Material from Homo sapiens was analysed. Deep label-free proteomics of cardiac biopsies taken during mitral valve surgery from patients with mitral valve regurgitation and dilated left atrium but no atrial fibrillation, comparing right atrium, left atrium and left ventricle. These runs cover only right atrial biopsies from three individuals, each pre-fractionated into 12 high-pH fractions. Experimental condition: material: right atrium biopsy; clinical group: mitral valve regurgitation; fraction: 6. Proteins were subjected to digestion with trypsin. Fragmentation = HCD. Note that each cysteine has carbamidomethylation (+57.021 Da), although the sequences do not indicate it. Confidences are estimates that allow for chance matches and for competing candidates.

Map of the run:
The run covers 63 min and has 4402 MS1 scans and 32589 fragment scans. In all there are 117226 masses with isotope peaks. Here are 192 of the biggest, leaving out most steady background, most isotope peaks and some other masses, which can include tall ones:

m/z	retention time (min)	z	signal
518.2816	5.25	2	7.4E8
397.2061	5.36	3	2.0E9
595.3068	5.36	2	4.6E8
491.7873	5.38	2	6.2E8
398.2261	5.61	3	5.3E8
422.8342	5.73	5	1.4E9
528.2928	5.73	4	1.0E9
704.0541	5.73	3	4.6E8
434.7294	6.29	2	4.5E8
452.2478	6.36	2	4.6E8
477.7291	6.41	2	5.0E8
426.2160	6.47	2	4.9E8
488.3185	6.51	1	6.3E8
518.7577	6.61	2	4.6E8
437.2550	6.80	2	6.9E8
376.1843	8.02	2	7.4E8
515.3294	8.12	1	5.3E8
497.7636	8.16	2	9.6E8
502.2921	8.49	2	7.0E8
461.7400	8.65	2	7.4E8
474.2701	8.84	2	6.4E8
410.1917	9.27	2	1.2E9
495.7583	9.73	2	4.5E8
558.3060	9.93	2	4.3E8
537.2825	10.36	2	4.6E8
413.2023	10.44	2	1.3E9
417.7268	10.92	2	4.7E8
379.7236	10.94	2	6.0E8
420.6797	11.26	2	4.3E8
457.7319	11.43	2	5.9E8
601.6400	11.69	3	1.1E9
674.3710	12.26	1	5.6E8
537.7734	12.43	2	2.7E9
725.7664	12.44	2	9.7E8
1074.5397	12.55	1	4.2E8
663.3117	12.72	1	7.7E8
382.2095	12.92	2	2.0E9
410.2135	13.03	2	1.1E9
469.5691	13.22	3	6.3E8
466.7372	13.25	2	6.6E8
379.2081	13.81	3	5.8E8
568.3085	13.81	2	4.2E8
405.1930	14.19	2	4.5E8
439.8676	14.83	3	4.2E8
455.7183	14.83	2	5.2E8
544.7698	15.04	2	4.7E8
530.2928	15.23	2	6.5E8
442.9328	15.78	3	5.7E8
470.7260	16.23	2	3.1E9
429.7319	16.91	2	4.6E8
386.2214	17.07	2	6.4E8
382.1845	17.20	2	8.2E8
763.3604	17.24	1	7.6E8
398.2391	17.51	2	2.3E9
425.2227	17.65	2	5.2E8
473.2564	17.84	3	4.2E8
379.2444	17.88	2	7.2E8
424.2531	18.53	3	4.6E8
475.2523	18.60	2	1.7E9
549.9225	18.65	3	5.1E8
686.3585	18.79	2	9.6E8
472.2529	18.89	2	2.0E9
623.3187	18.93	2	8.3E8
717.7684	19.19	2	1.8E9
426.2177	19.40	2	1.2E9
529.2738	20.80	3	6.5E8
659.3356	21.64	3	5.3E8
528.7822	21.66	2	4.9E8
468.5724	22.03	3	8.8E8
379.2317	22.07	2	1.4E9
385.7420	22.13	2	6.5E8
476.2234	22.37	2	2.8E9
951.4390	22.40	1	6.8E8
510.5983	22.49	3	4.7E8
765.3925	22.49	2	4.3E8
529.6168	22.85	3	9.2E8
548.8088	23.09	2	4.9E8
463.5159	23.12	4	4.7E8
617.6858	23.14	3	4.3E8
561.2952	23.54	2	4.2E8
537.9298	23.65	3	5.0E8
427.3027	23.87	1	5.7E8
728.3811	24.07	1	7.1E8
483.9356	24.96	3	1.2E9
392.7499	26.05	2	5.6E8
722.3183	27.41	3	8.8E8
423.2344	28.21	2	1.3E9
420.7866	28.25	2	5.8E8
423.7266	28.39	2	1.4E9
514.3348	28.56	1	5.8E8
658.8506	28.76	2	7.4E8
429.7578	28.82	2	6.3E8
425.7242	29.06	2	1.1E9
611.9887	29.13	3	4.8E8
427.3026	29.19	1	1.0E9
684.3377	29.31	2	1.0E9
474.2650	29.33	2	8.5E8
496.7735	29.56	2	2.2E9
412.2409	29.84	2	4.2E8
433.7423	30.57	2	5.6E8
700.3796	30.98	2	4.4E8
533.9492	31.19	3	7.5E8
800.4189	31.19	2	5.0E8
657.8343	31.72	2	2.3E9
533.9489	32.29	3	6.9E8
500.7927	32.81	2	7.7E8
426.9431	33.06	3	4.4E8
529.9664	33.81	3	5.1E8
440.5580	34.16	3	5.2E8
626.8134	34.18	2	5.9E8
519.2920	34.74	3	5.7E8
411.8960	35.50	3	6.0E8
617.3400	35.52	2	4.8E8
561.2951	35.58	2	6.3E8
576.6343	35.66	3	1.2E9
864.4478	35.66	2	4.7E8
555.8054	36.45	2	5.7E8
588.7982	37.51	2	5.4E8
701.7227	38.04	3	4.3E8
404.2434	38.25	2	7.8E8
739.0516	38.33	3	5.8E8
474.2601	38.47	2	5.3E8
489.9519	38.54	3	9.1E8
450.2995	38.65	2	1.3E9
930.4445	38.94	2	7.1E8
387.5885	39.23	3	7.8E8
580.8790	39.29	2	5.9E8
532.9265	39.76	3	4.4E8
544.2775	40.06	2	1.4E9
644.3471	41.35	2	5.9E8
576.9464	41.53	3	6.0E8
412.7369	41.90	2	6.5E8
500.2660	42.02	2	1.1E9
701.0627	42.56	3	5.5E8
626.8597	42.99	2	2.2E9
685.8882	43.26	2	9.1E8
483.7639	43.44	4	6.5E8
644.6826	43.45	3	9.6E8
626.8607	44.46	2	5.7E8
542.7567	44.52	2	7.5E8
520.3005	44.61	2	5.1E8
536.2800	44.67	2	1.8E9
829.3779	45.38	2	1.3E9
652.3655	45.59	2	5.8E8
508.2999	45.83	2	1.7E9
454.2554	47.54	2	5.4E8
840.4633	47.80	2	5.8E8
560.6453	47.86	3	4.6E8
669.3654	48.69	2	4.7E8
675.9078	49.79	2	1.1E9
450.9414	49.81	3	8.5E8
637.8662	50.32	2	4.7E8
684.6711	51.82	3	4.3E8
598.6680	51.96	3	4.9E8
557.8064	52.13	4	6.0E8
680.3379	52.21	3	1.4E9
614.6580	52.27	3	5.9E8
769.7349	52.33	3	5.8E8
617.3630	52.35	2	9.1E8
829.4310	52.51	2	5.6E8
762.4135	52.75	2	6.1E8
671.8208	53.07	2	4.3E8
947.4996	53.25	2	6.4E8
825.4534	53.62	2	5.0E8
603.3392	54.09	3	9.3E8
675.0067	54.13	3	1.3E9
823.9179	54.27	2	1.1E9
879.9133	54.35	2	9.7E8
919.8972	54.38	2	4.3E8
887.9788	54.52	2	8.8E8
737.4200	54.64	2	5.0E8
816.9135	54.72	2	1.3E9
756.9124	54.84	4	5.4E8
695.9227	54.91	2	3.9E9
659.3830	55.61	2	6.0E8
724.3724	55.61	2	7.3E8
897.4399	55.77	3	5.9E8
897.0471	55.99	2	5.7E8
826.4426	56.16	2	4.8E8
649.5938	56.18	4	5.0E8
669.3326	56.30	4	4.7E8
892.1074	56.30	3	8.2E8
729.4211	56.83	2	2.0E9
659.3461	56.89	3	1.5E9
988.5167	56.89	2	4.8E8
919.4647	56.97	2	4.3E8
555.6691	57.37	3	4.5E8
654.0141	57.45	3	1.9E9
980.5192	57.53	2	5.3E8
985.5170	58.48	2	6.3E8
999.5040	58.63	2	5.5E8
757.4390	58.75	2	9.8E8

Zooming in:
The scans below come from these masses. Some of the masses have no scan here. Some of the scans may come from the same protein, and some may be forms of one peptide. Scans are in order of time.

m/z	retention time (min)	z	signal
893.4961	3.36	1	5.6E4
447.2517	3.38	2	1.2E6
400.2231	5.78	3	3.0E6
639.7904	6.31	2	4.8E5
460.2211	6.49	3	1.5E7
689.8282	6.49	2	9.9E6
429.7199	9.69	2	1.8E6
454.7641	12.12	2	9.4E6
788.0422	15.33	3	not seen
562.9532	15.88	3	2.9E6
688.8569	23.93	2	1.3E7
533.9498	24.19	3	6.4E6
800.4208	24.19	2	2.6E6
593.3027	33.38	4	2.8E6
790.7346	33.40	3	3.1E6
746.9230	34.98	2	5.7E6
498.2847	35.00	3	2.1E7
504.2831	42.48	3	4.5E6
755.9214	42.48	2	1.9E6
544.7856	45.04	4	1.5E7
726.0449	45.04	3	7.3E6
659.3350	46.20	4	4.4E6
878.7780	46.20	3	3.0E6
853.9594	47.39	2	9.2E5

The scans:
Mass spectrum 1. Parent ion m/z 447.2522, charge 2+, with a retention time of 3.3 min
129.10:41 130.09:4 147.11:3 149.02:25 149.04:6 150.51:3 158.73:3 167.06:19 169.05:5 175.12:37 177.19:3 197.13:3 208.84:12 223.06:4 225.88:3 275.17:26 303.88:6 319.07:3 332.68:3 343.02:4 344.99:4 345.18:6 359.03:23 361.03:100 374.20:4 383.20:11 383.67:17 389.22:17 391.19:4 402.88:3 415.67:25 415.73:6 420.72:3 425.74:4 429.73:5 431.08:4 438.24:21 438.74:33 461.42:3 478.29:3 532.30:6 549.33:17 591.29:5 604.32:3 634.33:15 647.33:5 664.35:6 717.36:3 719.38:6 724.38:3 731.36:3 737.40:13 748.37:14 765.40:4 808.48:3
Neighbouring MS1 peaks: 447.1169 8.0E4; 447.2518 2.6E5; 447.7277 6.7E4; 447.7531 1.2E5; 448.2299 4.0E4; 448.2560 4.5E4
Matched peaks: y1 175.12; y4++ 275.17; y5++ 332.68; b3 345.18; y6-H2O++ 374.20; y6++ 383.20; prec-H2O++ 438.24; prec-NH3++ 438.74; y3 478.29; y4-NH3 532.30; y4 549.33; y5-NH3 647.33; y5 664.35; b6 719.38; y6-NH3 748.37; y6 765.40
Peptide matches: {"KTDAFRR": 0.99}
From: Dysferlin (DYSF, O75923)

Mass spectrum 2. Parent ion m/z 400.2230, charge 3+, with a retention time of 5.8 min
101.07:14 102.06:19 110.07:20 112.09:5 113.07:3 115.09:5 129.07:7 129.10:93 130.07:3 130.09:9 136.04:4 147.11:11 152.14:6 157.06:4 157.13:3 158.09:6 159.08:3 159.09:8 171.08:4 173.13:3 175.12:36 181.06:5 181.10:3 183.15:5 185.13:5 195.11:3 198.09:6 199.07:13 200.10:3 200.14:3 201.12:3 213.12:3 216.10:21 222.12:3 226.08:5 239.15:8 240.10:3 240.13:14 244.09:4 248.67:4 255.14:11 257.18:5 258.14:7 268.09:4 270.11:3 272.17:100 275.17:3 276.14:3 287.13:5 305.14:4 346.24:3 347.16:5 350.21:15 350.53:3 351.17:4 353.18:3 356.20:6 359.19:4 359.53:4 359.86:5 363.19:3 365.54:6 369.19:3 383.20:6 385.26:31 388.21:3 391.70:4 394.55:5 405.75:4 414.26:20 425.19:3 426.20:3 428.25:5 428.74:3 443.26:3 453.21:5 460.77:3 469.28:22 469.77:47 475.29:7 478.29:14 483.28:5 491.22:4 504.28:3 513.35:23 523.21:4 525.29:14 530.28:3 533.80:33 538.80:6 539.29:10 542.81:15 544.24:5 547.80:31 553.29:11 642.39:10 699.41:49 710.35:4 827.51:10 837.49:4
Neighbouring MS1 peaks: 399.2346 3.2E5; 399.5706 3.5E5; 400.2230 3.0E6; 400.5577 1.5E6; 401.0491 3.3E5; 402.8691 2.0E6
Matched peaks: Q immonium 101.07; E immonium 102.06; R-NH3 immonium 112.09; y1-NH3 158.09; y1 175.12; a2 216.10; b2-H2O 226.08; int(EK-H2O) 240.13; b2 244.09; y4-NH3++ 248.67; y2-NH3 255.14; y4++ 257.18; int(EK) 258.14; y2 272.17; y6++ 350.21; y3 385.26; prec-NH3+++ 394.55; y7-NH3++ 405.75; y7++ 414.26; int(GEKI) 428.25; int(KGEK) 443.26; y8-H2O++ 469.28; y8-NH3++ 469.77; y8++ 478.29; y4 513.35; y9-H2O++ 533.80; y9++ 542.81; y5 642.39; y6 699.41; y7 827.51
Peptide matches: {"NEQKGEKIPR": 0.99}
From: Complement C1r subcomponent (C1R, P00736)

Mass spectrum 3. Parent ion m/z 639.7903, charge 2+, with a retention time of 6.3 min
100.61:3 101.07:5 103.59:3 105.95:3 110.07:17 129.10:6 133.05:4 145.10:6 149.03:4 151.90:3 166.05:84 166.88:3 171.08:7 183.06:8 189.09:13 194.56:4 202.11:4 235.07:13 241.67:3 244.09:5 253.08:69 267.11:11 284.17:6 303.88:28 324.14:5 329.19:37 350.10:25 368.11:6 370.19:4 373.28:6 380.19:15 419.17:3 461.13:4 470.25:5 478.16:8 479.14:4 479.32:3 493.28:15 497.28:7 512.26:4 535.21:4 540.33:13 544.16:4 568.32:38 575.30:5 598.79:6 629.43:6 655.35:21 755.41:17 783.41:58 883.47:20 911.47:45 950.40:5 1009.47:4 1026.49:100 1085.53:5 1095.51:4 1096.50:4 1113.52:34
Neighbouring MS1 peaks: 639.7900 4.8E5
Matched peaks: Q immonium 101.07; a2 145.10; y1 166.05; y2-CH4SO 189.09; y2-H2O 235.07; int(QD) 244.09; y2 253.08; b3 329.19; y3-H2O 350.10; y3 368.11; y4-H2O 478.16; y4-NH3 479.14; b5 497.28; a6 540.33; b6 568.32; b7 655.35; a8 755.41; b8 783.41; a9 883.47; b9 911.47; b10-NH3 1009.47; b10 1026.49; a11 1085.53; b11-H2O 1095.51; b11-NH3 1096.50; b11 1113.52
Peptide matches: {"TARPAASQQDSM[Oxidation]": 0.99}
From: Nicotinamide riboside kinase 2 (NMRK2, Q9NPI5)

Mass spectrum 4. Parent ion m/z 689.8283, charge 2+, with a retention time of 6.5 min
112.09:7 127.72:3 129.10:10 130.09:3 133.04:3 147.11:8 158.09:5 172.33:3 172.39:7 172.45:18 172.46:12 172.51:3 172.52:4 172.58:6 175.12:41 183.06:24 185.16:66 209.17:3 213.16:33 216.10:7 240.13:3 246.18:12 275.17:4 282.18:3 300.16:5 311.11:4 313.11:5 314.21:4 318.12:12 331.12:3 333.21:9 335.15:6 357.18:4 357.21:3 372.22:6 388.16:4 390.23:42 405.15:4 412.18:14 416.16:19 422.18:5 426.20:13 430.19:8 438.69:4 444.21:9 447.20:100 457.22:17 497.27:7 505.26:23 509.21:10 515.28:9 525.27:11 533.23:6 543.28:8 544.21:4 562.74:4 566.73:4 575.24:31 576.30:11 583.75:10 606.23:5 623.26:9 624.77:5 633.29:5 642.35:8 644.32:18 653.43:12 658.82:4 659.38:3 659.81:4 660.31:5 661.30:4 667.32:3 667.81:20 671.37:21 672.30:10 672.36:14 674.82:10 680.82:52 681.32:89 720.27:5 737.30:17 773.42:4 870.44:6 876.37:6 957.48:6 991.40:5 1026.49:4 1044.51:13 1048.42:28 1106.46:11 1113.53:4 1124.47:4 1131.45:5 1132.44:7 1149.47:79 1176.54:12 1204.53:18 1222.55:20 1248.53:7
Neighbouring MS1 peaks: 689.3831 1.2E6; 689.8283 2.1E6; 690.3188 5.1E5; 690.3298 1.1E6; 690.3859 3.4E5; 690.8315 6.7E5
Matched peaks: R-NH3 immonium 112.09; C(cam) immonium 133.04; y1-NH3 158.09; y1 175.12; a2 185.16; b2 213.16; b3 314.21; y2-NH3 318.12; y2 335.15; y3-NH3 405.15; y3 422.18; y7-NH3++ 438.69; y7++ 447.20; y4 509.21; y9++ 533.23; y10-NH3++ 575.24; y10++ 583.75; y5-NH3 606.23; y5 623.26; y11-NH3++ 624.77; y11++ 633.29; b6 642.35; prec-H2O++ 680.82; prec-NH3++ 681.32; y6-NH3 720.27; y6 737.30; b8 870.44; y7-NH3 876.37; b9 957.48; y8-NH3 991.40; b10-H2O 1026.49; b10 1044.51; y9-NH3 1048.42; y10-NH3 1149.47; a11 1176.54; b11 1204.53; y11-NH3 1248.53
Peptide matches: {"LVTGDRNNSSCR": 0.99}
From: Gap junction alpha-1 protein (GJA1, P17302)

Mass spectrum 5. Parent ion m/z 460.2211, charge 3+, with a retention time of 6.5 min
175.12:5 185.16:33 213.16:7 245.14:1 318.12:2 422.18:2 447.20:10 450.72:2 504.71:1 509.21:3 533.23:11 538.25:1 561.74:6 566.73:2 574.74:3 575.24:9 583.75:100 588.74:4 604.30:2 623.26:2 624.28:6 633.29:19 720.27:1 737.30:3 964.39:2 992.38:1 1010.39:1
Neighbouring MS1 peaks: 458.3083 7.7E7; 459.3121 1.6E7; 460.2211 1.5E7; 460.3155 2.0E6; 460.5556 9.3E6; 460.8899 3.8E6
Same neutral mass as scan 4, in a different charge state and at about the same time. The peaks in common include scan 4's y3, y4, y5, y6, y7++, y9++, y10++ and y11++.
Matched peaks: y1 175.12; a2 185.16; b2 213.16; y2-NH3 318.12; y3 422.18; y7++ 447.20; y8++ 504.71; y4 509.21; y9++ 533.23; y10-H2O++ 574.74; y10-NH3++ 575.24; y10++ 583.75; y5 623.26; y11-H2O++ 624.28; y11++ 633.29; y6-NH3 720.27; y6 737.30
Peptide matches: {"LVTGDRNNSSCR": 0.99}
From: Gap junction alpha-1 protein (GJA1, P17302)

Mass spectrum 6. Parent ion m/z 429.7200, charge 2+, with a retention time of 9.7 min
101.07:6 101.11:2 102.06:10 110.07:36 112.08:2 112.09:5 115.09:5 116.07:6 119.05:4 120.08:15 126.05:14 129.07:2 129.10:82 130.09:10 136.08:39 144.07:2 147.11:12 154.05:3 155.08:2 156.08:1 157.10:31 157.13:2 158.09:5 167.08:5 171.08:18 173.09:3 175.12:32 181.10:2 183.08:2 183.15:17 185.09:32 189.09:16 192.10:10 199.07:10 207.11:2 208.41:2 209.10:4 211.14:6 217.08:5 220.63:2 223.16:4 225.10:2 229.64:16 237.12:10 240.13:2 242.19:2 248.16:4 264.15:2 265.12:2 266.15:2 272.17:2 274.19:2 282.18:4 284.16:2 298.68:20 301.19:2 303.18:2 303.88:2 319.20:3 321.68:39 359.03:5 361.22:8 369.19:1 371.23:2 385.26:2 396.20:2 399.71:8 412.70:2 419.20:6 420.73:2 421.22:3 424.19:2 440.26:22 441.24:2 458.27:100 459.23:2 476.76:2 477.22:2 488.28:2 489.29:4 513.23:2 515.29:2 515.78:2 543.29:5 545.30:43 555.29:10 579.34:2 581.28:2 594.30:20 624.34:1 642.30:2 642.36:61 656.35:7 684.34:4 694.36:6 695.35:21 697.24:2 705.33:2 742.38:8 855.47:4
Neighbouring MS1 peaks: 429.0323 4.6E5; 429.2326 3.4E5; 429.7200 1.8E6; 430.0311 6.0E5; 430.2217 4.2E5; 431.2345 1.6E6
Matched peaks: a1 102.06; R-NH3 immonium 112.09; y1-NH3 158.09; y1 175.12; a2 189.09; b2-H2O 199.07; b2 217.08; y4-H2O++ 220.63; y4++ 229.64; y5-H2O++ 264.15; int(PSV-H2O) 266.15; y2 274.19; int(PSV) 284.16; y6++ 321.68; y3 361.22; y4-H2O 440.26; y4-NH3 441.24; y4 458.27; y5 545.30; y6-H2O 624.34; y6 642.36
Peptide matches: {"ESPSPSVR": 0.99}
From: Coiled-coil and C2 domain-containing protein 1B (CC2D1B, Q5T0F9)

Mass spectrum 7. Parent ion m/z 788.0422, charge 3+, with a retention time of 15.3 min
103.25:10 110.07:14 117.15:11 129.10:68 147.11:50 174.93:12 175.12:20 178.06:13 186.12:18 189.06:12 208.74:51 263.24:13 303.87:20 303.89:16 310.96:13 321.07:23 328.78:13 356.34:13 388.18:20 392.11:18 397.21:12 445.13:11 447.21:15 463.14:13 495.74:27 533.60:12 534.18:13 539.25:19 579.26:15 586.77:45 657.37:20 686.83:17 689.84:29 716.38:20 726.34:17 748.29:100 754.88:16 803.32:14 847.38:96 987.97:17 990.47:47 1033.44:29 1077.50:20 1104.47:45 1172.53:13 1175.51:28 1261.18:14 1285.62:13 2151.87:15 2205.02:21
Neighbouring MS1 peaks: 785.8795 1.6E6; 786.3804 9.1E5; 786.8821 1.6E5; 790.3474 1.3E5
Matched peaks: H immonium 110.07; y1-H2O 129.10; y1 147.11; b2 186.12; b4 388.18; y8++ 447.21; y9++ 495.74; y10++ 539.25; y5 579.26; b12++ 586.77; b14++ 686.83; y21+++ 726.34; y19++ 987.97; y9 990.47; y10 1077.50; b12 1172.53; b13 1285.62
Peptide matches: {"GKSDPYHATSGALSPAKDCGSQK": 0.90}
From: Gap junction alpha-1 protein (GJA1, P17302)

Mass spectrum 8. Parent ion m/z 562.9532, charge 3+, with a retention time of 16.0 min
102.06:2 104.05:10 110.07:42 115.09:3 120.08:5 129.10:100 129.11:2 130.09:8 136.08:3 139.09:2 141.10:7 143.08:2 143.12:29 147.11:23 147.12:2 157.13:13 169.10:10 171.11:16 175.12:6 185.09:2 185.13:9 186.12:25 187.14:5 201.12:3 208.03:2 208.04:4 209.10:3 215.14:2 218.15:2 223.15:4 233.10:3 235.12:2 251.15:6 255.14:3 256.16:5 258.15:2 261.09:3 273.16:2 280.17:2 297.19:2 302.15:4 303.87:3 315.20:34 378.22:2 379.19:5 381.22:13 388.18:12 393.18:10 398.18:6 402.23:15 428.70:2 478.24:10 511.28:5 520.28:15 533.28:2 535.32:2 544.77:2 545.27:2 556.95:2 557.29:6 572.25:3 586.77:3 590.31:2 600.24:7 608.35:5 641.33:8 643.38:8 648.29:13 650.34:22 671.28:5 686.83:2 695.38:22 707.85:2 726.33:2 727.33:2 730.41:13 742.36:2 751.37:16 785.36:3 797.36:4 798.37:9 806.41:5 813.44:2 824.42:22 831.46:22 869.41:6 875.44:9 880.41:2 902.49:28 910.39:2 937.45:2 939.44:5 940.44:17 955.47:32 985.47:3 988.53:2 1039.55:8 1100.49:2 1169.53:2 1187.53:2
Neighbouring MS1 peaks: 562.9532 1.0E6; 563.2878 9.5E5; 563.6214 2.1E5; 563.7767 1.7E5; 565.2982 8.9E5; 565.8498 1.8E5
Compared with scan 7, this peptide measures about 675.27 Da lighter. Recurring here: that scan's b2, b4, b12++, b14++ and y1. Moved by the same mass, divided by the ion's charge: scan 7's y9 to 315.20 (y3 here), y10 to 402.23 (y4 here), y19++ to 650.34 (y13++ here).
Matched peaks: H immonium 110.07; y1-H2O 129.10; y1-NH3 130.09; Y immonium 136.08; y1 147.11; int(AL-CO) 157.13; b2-NH3 169.10; int(SP) 185.09; int(AL) 185.13; b2 186.12; y2-NH3 201.12; int(HA) 209.10; y2 218.15; b3-H2O 255.14; b3 273.16; y3-H2O 297.19; y3 315.20; b4 388.18; b7++ 393.18; int(PYH) 398.18; y4 402.23; b8++ 428.70; y11-H2O++ 511.28; y11++ 520.28; prec-H2O+++ 556.95; b12++ 586.77; y13-H2O++ 641.33; y7 643.38; b6 648.29; y13++ 650.34; b14++ 686.83; y14++ 707.85; y8 730.41; y15-H2O++ 742.36; y15++ 751.37; b7 785.36; y16-H2O++ 806.41; y9-H2O 813.44; y9 831.46; y10 902.49; y11 1039.55
Peptide matches: {"GKSDPYHATSGALSPAK": 0.99}
From: Gap junction alpha-1 protein (GJA1, P17302)

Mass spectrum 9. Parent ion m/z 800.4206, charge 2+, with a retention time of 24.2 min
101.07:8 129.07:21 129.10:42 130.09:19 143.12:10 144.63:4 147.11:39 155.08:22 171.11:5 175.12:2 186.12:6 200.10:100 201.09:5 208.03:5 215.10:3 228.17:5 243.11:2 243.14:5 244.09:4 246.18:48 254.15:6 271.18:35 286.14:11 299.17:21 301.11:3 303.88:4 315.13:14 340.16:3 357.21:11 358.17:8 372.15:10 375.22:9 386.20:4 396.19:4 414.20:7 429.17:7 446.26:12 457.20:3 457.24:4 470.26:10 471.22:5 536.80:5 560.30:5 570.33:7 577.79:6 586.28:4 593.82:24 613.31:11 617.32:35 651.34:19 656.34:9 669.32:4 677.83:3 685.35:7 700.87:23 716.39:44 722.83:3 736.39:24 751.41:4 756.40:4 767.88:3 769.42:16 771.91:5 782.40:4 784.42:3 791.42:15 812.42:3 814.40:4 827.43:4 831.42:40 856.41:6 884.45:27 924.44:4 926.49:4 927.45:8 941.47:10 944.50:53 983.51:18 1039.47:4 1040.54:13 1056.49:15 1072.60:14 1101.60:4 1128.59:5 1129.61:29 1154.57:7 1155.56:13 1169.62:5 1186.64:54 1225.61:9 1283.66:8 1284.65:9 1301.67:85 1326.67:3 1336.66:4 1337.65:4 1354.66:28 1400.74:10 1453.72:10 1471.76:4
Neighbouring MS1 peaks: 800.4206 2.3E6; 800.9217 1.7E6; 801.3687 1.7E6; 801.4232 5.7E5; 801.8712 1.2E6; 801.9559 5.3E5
Matched peaks: a2 101.07; b2 129.07; y1-H2O 129.10; y1-NH3 130.09; int(AV-CO) 143.12; y1 147.11; int(AV) 171.11; int(GK) 186.12; b3 200.10; int(AE) 201.09; int(VD) 215.10; y2-H2O 228.17; int(GNA) 243.11; int(GGK) 243.14; y2 246.18; a4 271.18; int(AVD) 286.14; b4 299.17; int(NAE) 315.13; y3-H2O 357.21; int(DGGK) 358.17; int(GNAE) 372.15; y3 375.22; a5 386.20; b5-H2O 396.19; b5 414.20; y4 446.26; b6 471.22; y10++ 536.80; y5 560.30; b13++ 577.79; y12++ 593.82; b14++ 613.31; y6 617.32; y13++ 651.34; b8 656.34; b15-NH3++ 669.32; b15++ 677.83; y14++ 700.87; y7 716.39; y15++ 736.39; b9-H2O 751.41; b9 769.42; y16++ 771.91; prec-H2O++ 791.42; y8-NH3 814.40; y8 831.42; b10 884.45; y9-H2O 926.49; y9 944.50; b11 983.51; b12 1040.54; y10 1072.60; y11 1129.61; b13 1154.57; y12-NH3 1169.62; y12 1186.64; b14 1225.61; y13-H2O 1283.66; y13-NH3 1284.65; y13 1301.67; b15-H2O 1336.66; b15 1354.66; y14 1400.74; b16 1453.72
Peptide matches: {"GAAVDGGKLDVGNAEVK": 0.99}
From: B-cell receptor-associated protein 31 (BCAP31, P51572)

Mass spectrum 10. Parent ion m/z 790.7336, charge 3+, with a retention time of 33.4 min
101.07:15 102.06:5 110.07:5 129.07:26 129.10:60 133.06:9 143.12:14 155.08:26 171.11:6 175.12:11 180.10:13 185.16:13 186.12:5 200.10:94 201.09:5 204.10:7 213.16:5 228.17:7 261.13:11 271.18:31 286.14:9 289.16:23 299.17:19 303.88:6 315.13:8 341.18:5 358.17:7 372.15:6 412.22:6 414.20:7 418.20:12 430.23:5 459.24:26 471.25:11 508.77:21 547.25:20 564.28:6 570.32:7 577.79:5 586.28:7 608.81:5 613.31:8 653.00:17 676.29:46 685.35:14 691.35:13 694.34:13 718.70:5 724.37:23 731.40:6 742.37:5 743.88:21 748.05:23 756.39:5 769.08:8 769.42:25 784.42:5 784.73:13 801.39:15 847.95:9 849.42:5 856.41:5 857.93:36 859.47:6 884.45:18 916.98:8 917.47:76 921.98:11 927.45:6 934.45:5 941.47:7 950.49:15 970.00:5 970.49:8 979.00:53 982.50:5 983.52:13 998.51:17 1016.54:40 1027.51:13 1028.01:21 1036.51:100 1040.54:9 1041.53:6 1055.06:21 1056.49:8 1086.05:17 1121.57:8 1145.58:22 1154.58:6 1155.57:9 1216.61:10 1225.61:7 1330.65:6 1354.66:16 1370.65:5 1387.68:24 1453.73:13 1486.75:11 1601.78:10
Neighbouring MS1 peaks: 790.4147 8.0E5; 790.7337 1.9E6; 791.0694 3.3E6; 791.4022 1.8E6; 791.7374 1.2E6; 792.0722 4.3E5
Compared with scan 9, the neutral mass is about 770.35 Da heavier. Recurring here: scan 9's b11, b12, b13, b13++, b14, b14++, b15 and b16. Moved by the same mass: that scan's y1 to 917.47 (y7 here), y2 to 1016.54 (y8 here), y3 to 1145.58 (y9 here), y4 to 1216.61 (y10 here), y5 to 1330.65 (y11 here).
Matched peaks: a2 101.07; E immonium 102.06; b2 129.07; int(AV-CO) 143.12; int(AV) 171.11; y1 175.12; int(GK) 186.12; b3 200.10; int(AE) 201.09; int(VK) 228.17; a4 271.18; int(AVD) 286.14; y2 289.16; b4 299.17; int(NAE) 315.13; int(DGGK) 358.17; int(GNAE) 372.15; b5 414.20; y3 418.20; y7++ 459.24; y8++ 508.77; y4 547.25; y9-H2O++ 564.28; b13++ 577.79; y10++ 608.81; b14++ 613.31; y5 676.29; y12++ 694.34; y20+++ 724.37; y13++ 743.88; y21+++ 748.05; b9 769.42; prec-H2O+++ 784.73; y14++ 801.39; b18++ 847.95; y15-NH3++ 849.42; y15++ 857.93; b10 884.45; y7 917.47; y16++ 921.98; y17++ 950.49; y18-H2O++ 970.00; y18-NH3++ 970.49; y18++ 979.00; b11 983.52; y8 1016.54; y19-H2O++ 1027.51; y19-NH3++ 1028.01; y19++ 1036.51; b12 1040.54; b21++ 1041.53; y20++ 1086.05; y21++ 1121.57; y9 1145.58; b13 1154.58; y10 1216.61; b14 1225.61; y11 1330.65; b15 1354.66; y12-NH3 1370.65; y12 1387.68; b16 1453.73; y13 1486.75; y14 1601.78
Peptide matches: {"GAAVDGGKLDVGNAEVKLEEENR": 0.99}
From: B-cell receptor-associated protein 31 (BCAP31, P51572)

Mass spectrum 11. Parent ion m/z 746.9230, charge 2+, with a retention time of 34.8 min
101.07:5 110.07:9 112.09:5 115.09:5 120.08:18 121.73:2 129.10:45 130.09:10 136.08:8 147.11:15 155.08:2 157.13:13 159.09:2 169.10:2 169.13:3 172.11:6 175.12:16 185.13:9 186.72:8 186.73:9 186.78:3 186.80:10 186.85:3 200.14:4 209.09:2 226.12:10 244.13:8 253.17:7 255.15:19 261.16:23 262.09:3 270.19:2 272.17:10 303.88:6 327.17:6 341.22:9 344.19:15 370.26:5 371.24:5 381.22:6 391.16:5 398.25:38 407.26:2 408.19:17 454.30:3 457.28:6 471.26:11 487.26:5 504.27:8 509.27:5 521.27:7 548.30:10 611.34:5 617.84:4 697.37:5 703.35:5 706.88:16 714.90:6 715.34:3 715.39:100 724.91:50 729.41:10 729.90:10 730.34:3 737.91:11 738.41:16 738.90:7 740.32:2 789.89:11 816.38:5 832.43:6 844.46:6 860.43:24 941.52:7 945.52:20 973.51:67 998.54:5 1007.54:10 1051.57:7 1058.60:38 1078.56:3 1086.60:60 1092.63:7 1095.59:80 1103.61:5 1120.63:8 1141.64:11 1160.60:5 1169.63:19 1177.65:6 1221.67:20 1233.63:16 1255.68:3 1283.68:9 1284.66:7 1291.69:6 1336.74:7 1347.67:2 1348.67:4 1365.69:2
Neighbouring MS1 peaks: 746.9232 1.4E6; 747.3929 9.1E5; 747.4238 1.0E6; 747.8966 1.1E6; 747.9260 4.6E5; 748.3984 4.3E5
Matched peaks: R-NH3 immonium 112.09; F immonium 120.08; a2 157.13; y1 175.12; b2 185.13; y2-NH3 255.15; y2 272.17; a4 370.26; b4-NH3 381.22; b4 398.25; y8++ 471.26; b10++ 504.27; y10++ 548.30; b12++ 611.34; y11-NH3++ 617.84; b8-NH3 729.41; prec-H2O++ 737.91; prec-NH3++ 738.41; y7 844.46; y8 941.52; y9 998.54; b10 1007.54; y10-NH3 1078.56; a11 1092.63; y10 1095.59; b11-NH3 1103.61; b11 1120.63; b12 1221.67; y12-NH3 1291.69
Peptide matches: {"ALGRPGPPFNITPR": 0.99}
From: Dysferlin (DYSF, O75923)
Probable co-eluting peptide: IRYYTYLIM[Oxidation]NK [z=2] - y1 147.11; y2 261.16; b2 270.19; y3 408.19; y4 521.27; b5 697.37; b6 860.43; b7 973.51; b8 1086.60; b9 1233.63; b10 1347.67

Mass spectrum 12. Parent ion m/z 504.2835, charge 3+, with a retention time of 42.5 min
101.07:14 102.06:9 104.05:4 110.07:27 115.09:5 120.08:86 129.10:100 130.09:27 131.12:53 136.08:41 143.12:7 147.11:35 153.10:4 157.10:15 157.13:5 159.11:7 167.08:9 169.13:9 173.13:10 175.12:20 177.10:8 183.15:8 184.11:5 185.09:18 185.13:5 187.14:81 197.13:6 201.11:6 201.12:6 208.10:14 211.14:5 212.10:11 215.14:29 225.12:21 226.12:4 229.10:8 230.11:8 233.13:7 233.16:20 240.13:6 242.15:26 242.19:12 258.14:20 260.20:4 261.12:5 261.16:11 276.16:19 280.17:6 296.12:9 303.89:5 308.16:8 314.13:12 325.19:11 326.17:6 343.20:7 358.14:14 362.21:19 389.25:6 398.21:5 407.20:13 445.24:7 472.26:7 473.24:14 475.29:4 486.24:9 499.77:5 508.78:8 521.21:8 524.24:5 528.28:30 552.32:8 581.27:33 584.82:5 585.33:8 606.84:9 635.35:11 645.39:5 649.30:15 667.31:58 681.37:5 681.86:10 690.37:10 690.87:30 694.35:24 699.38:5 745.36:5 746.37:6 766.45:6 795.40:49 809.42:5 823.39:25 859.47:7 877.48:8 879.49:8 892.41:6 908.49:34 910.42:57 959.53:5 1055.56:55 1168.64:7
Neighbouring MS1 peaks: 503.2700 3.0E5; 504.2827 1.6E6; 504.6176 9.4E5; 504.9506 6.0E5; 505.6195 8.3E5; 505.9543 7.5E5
Matched peaks: Q immonium 101.07; E immonium 102.06; M immonium 104.05; F immonium 120.08; y1-H2O 129.10; y1-NH3 130.09; Y immonium 136.08; y1 147.11; int(TI-CO) 187.14; int(TI-H2O) 197.13; int(PM-CO) 201.11; int(QT-H2O) 212.10; int(TI) 215.14; b2-NH3 225.12; int(PM) 229.10; int(QT) 230.11; int(YP-CO) 233.13; int(IF-CO) 233.16; b2 242.15; int(LK) 242.19; y2-H2O 258.14; int(YP) 261.12; int(IF) 261.16; y2 276.16; b3-H2O 325.19; b3-NH3 326.17; b3 343.20; int(PME) 358.14; int(TIF) 362.21; int(FLK) 389.25; y6++ 398.21; y3 407.20; int(TIFL) 475.29; y4-H2O 486.24; int(YPME) 521.21; y8++ 528.28; int(FLKY) 552.32; y9++ 584.82; b5-H2O 585.33; y10++ 635.35; y5-H2O 649.30; y5 667.31; y11-H2O++ 690.37; y11-NH3++ 690.87; y11++ 699.38; y6 795.40; y7 908.49; y8 1055.56; y9 1168.64
Peptide matches: {"LQTIFLKYPMEK": 0.99}
From: Dysferlin (DYSF, O75923)

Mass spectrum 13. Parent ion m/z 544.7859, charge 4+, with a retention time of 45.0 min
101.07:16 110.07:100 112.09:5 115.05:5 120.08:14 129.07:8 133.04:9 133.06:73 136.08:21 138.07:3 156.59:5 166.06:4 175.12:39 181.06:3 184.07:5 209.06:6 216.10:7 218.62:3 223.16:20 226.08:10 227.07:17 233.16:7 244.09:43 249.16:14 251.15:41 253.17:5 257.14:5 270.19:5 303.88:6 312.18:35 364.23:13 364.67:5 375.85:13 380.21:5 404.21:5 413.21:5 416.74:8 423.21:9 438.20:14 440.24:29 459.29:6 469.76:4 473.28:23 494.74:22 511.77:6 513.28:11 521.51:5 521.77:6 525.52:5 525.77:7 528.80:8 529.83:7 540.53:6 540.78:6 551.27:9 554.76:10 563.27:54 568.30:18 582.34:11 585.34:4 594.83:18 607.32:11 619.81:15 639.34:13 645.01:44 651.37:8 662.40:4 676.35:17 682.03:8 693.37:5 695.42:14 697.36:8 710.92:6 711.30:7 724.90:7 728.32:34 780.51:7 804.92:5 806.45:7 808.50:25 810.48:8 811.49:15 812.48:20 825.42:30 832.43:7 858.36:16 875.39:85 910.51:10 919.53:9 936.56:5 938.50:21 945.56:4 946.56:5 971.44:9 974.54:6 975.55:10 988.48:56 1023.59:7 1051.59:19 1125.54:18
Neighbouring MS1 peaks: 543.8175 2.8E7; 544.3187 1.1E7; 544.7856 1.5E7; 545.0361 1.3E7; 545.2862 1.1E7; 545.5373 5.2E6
Matched peaks: Q immonium 101.07; H immonium 110.07; R-NH3 immonium 112.09; F immonium 120.08; C(cam) immonium 133.04; y2++ 156.59; y1 175.12; a2 216.10; int(LH-CO) 223.16; b2-H2O 226.08; b2-NH3 227.07; b2 244.09; int(LH) 251.15; b4++ 257.14; int(LR) 270.19; y2 312.18; int(LLH) 364.23; y5++ 364.67; y8+++ 375.85; b7-H2O++ 404.21; b7++ 413.21; y3-NH3 423.21; y6++ 438.20; y3 440.24; b8++ 469.76; y7++ 494.74; b4 513.28; prec-NH3++++ 540.53; prec-NH3++++ isotope 540.78; y4-NH3 551.27; y8-NH3++ 554.76; y8++ 563.27; y4 568.30; b10++ 594.83; y14+++ 607.32; y9++ 619.81; y15+++ 645.01; b11++ 651.37; y10++ 676.35; b6 697.36; y5-NH3 711.30; b12++ 724.90; y5 728.32; b13++ 804.92; b7 825.42; y13++ 832.43; y6-NH3 858.36; y6 875.39; a8 910.51; b8 938.50; y7-NH3 971.44; y7 988.48; a9 1023.59; b9 1051.59; y8 1125.54
Peptide matches: {"DQLRPSQLLHLFCQQHR": 0.99}
From: Dysferlin (DYSF, O75923)

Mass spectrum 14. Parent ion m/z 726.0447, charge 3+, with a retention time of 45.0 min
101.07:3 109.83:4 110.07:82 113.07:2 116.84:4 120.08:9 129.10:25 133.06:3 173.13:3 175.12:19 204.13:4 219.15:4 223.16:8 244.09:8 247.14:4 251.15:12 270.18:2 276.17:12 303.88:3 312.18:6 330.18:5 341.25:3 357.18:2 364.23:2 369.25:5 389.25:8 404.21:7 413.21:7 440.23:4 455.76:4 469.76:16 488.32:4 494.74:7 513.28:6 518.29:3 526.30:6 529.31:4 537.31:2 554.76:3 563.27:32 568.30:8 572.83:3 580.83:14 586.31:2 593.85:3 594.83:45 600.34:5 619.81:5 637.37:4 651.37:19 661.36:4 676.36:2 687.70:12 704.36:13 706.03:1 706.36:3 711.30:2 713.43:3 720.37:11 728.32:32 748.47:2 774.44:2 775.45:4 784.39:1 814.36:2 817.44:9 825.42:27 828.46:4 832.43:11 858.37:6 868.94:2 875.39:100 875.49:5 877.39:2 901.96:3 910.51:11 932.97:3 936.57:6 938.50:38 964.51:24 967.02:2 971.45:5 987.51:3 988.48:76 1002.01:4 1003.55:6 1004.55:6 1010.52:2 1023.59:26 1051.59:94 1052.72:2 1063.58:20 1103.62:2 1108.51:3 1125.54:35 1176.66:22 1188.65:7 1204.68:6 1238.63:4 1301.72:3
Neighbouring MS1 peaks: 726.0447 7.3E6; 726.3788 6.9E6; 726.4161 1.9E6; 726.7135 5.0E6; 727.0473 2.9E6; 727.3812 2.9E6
Same neutral mass as scan 13, in a different charge state and at about the same time. The peaks in common include that scan's y6, y7, y7++, y8, y8++, y9++, y10++ and y13++.
Matched peaks: Q immonium 101.07; H immonium 110.07; F immonium 120.08; y1 175.12; int(LH-CO) 223.16; b2 244.09; int(LH) 251.15; y2 312.18; b3 357.18; int(LLH) 364.23; b7-H2O++ 404.21; b7++ 413.21; y3 440.23; b8++ 469.76; y7++ 494.74; b4 513.28; b9++ 526.30; y8-NH3++ 554.76; y8++ 563.27; y4 568.30; b10-NH3++ 586.31; b10++ 594.83; y9++ 619.81; b11++ 651.37; y10++ 676.36; y16+++ 687.70; y5-NH3 711.30; prec-NH3+++ 720.37; y5 728.32; b7 825.42; y13++ 832.43; y6-NH3 858.37; b14++ 868.94; y6 875.39; y14-NH3++ 901.96; a8 910.51; b15++ 932.97; b8 938.50; y15++ 967.02; y7-NH3 971.45; y7 988.48; a9 1023.59; b9 1051.59; y8-NH3 1108.51; y8 1125.54; b10 1188.65; y9 1238.63; b11 1301.72
Peptide matches: {"DQLRPSQLLHLFCQQHR": 0.99}
From: Dysferlin (DYSF, O75923)
Probable co-eluting peptide: EHINLGCDM[Oxidation]DFDIAGPSIR [z=3] - y5 529.31; y6 600.34; y7 713.43; y8 828.46

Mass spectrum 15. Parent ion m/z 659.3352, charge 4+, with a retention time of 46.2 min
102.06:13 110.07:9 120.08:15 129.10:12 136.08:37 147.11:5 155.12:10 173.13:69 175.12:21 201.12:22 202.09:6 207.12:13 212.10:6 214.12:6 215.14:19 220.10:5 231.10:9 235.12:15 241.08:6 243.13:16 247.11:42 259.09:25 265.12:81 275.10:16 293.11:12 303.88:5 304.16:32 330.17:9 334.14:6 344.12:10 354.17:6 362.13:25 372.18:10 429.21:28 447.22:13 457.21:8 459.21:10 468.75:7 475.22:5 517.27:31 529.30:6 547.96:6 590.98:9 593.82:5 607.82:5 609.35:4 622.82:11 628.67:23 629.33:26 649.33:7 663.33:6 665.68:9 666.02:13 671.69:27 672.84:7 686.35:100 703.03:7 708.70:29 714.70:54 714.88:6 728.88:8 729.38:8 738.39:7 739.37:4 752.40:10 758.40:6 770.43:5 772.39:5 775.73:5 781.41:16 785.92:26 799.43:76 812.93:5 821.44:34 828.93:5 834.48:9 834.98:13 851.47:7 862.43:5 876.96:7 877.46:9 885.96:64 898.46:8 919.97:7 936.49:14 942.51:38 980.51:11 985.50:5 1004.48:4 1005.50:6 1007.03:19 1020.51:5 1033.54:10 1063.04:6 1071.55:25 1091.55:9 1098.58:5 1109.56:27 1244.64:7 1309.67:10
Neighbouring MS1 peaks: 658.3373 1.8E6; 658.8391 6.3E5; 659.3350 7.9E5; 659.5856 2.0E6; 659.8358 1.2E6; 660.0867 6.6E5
Matched peaks: a1 102.06; H immonium 110.07; Y immonium 136.08; int(SI-CO) 173.13; y1 175.12; int(SI) 201.12; int(PH-CO) 207.12; int(PN) 212.10; int(IE-CO) 215.14; int(EE-CO) 231.10; int(PH) 235.12; int(EE-H2O) 241.08; int(IE) 243.13; int(EE) 259.09; a2 265.12; b2-H2O 275.10; b2 293.11; y2 304.16; int(SIE) 330.17; int(IEE-H2O) 354.17; b3-H2O 362.13; int(IEE) 372.18; int(SIEE) 459.21; y8++ 468.75; b4-H2O 475.22; y9++ 517.27; y15+++ 547.96; y16+++ 590.98; y11++ 622.82; y17+++ 628.67; y5 629.33; y18+++ 671.69; y6 686.35; y19+++ 714.70; y20+++ 752.40; y21+++ 781.41; y14++ 785.92; y7 799.43; y15-NH3++ 812.93; y15++ 821.44; y16-H2O++ 876.96; y16-NH3++ 877.46; y16++ 885.96; y8 936.49; y17++ 942.51; y18++ 1007.03; y9 1033.54; y19-NH3++ 1063.04; y19++ 1071.55; y11 1244.64
Peptide matches: {"EYSIEEIEAGRIPNPHLGPVEER": 0.99}
From: Dysferlin (DYSF, O75923)

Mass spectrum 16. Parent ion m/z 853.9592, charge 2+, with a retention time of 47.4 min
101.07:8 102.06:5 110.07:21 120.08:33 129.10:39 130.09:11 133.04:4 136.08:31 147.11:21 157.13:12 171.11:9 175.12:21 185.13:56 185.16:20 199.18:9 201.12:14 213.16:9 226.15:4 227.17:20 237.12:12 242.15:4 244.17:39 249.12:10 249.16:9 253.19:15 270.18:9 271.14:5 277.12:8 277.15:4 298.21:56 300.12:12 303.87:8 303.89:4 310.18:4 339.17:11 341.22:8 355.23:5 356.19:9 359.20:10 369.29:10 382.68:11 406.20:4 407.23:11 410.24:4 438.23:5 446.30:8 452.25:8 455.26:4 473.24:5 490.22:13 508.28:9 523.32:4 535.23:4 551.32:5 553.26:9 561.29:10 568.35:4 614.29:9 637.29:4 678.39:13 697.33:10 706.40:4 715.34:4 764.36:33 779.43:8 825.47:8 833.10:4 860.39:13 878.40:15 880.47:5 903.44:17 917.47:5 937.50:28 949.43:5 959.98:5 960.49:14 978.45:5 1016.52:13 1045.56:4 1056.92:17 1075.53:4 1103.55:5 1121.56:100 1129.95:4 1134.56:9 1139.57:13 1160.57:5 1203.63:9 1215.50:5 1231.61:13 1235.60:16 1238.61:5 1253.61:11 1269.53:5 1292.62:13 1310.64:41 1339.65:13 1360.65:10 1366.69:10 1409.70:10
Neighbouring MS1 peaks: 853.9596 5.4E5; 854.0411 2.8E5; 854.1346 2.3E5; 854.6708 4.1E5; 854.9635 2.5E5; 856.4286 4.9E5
Matched peaks: y1-H2O 129.10; y1-NH3 130.09; Y immonium 136.08; y1 147.11; a2 157.13; int(GL) 171.11; b2 185.13; int(LV-CO) 185.16; int(LV) 213.16; y2-H2O 226.15; y2 244.17; int(LVG) 270.18; int(VGN) 271.14; b3 298.21; int(ALVG) 341.22; y3 407.23; y4 508.28; b6-NH3 551.32; y10-H2O++ 561.29; b6 568.35; y6 678.39; y7 779.43; y8 880.47; y9 937.50; y10-H2O 1121.56; y10 1139.57; y11-H2O 1235.60; y11 1253.61; y12-H2O 1292.62; y12 1310.64; y13 1409.70
Peptide matches: {"LALVGNW[Oxidation]GTTGLTYPK": 0.90}
From: Dysferlin (DYSF, O75923)

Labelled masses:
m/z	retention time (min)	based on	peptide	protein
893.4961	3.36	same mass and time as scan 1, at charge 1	KTDAFRR	DYSF
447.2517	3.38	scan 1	KTDAFRR	DYSF
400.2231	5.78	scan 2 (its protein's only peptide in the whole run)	NEQKGEKIPR	C1R (rests on one peptide)
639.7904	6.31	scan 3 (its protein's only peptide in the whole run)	TARPAASQQDSM[Oxidation]	NMRK2 (rests on one peptide)
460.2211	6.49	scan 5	LVTGDRNNSSCR	GJA1
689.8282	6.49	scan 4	LVTGDRNNSSCR	GJA1
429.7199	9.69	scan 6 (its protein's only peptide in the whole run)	ESPSPSVR	CC2D1B (rests on one peptide)
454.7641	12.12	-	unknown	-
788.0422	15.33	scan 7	GKSDPYHATSGALSPAKDCGSQK	GJA1
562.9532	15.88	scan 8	GKSDPYHATSGALSPAK	GJA1
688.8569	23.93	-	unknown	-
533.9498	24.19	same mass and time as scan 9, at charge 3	GAAVDGGKLDVGNAEVK	BCAP31
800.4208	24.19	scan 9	GAAVDGGKLDVGNAEVK	BCAP31
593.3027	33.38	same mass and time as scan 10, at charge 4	GAAVDGGKLDVGNAEVKLEEENR	BCAP31
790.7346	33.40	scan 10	GAAVDGGKLDVGNAEVKLEEENR	BCAP31
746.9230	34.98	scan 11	ALGRPGPPFNITPR	DYSF
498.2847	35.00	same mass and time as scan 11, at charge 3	ALGRPGPPFNITPR	DYSF
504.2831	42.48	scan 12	LQTIFLKYPMEK	DYSF
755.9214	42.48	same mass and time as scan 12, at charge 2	LQTIFLKYPMEK	DYSF
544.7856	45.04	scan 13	DQLRPSQLLHLFCQQHR	DYSF
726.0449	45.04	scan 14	DQLRPSQLLHLFCQQHR	DYSF
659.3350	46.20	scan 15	EYSIEEIEAGRIPNPHLGPVEER	DYSF
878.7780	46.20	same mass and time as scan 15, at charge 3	EYSIEEIEAGRIPNPHLGPVEER	DYSF
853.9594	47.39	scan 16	LALVGNW[Oxidation]GTTGLTYPK	DYSF

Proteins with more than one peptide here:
- Scans 1, 11, 12, 13, 14, 15 and 16: 6 peptides of Dysferlin (DYSF, O75923). These scans cover residues 831-842, 888-903, 1085-1091, 1694-1710, 1727-1749 and 1793-1806 of its 2080 residues.
- Scans 4, 5, 7 and 8: 3 peptides of Gap junction alpha-1 protein (GJA1, P17302). These scans cover residues 242-264 and 288-299 of its 382 residues.
- Scans 9 and 10: 2 peptides of B-cell receptor-associated protein 31 (BCAP31, P51572). These scans cover residues 160-182 of its 246 residues.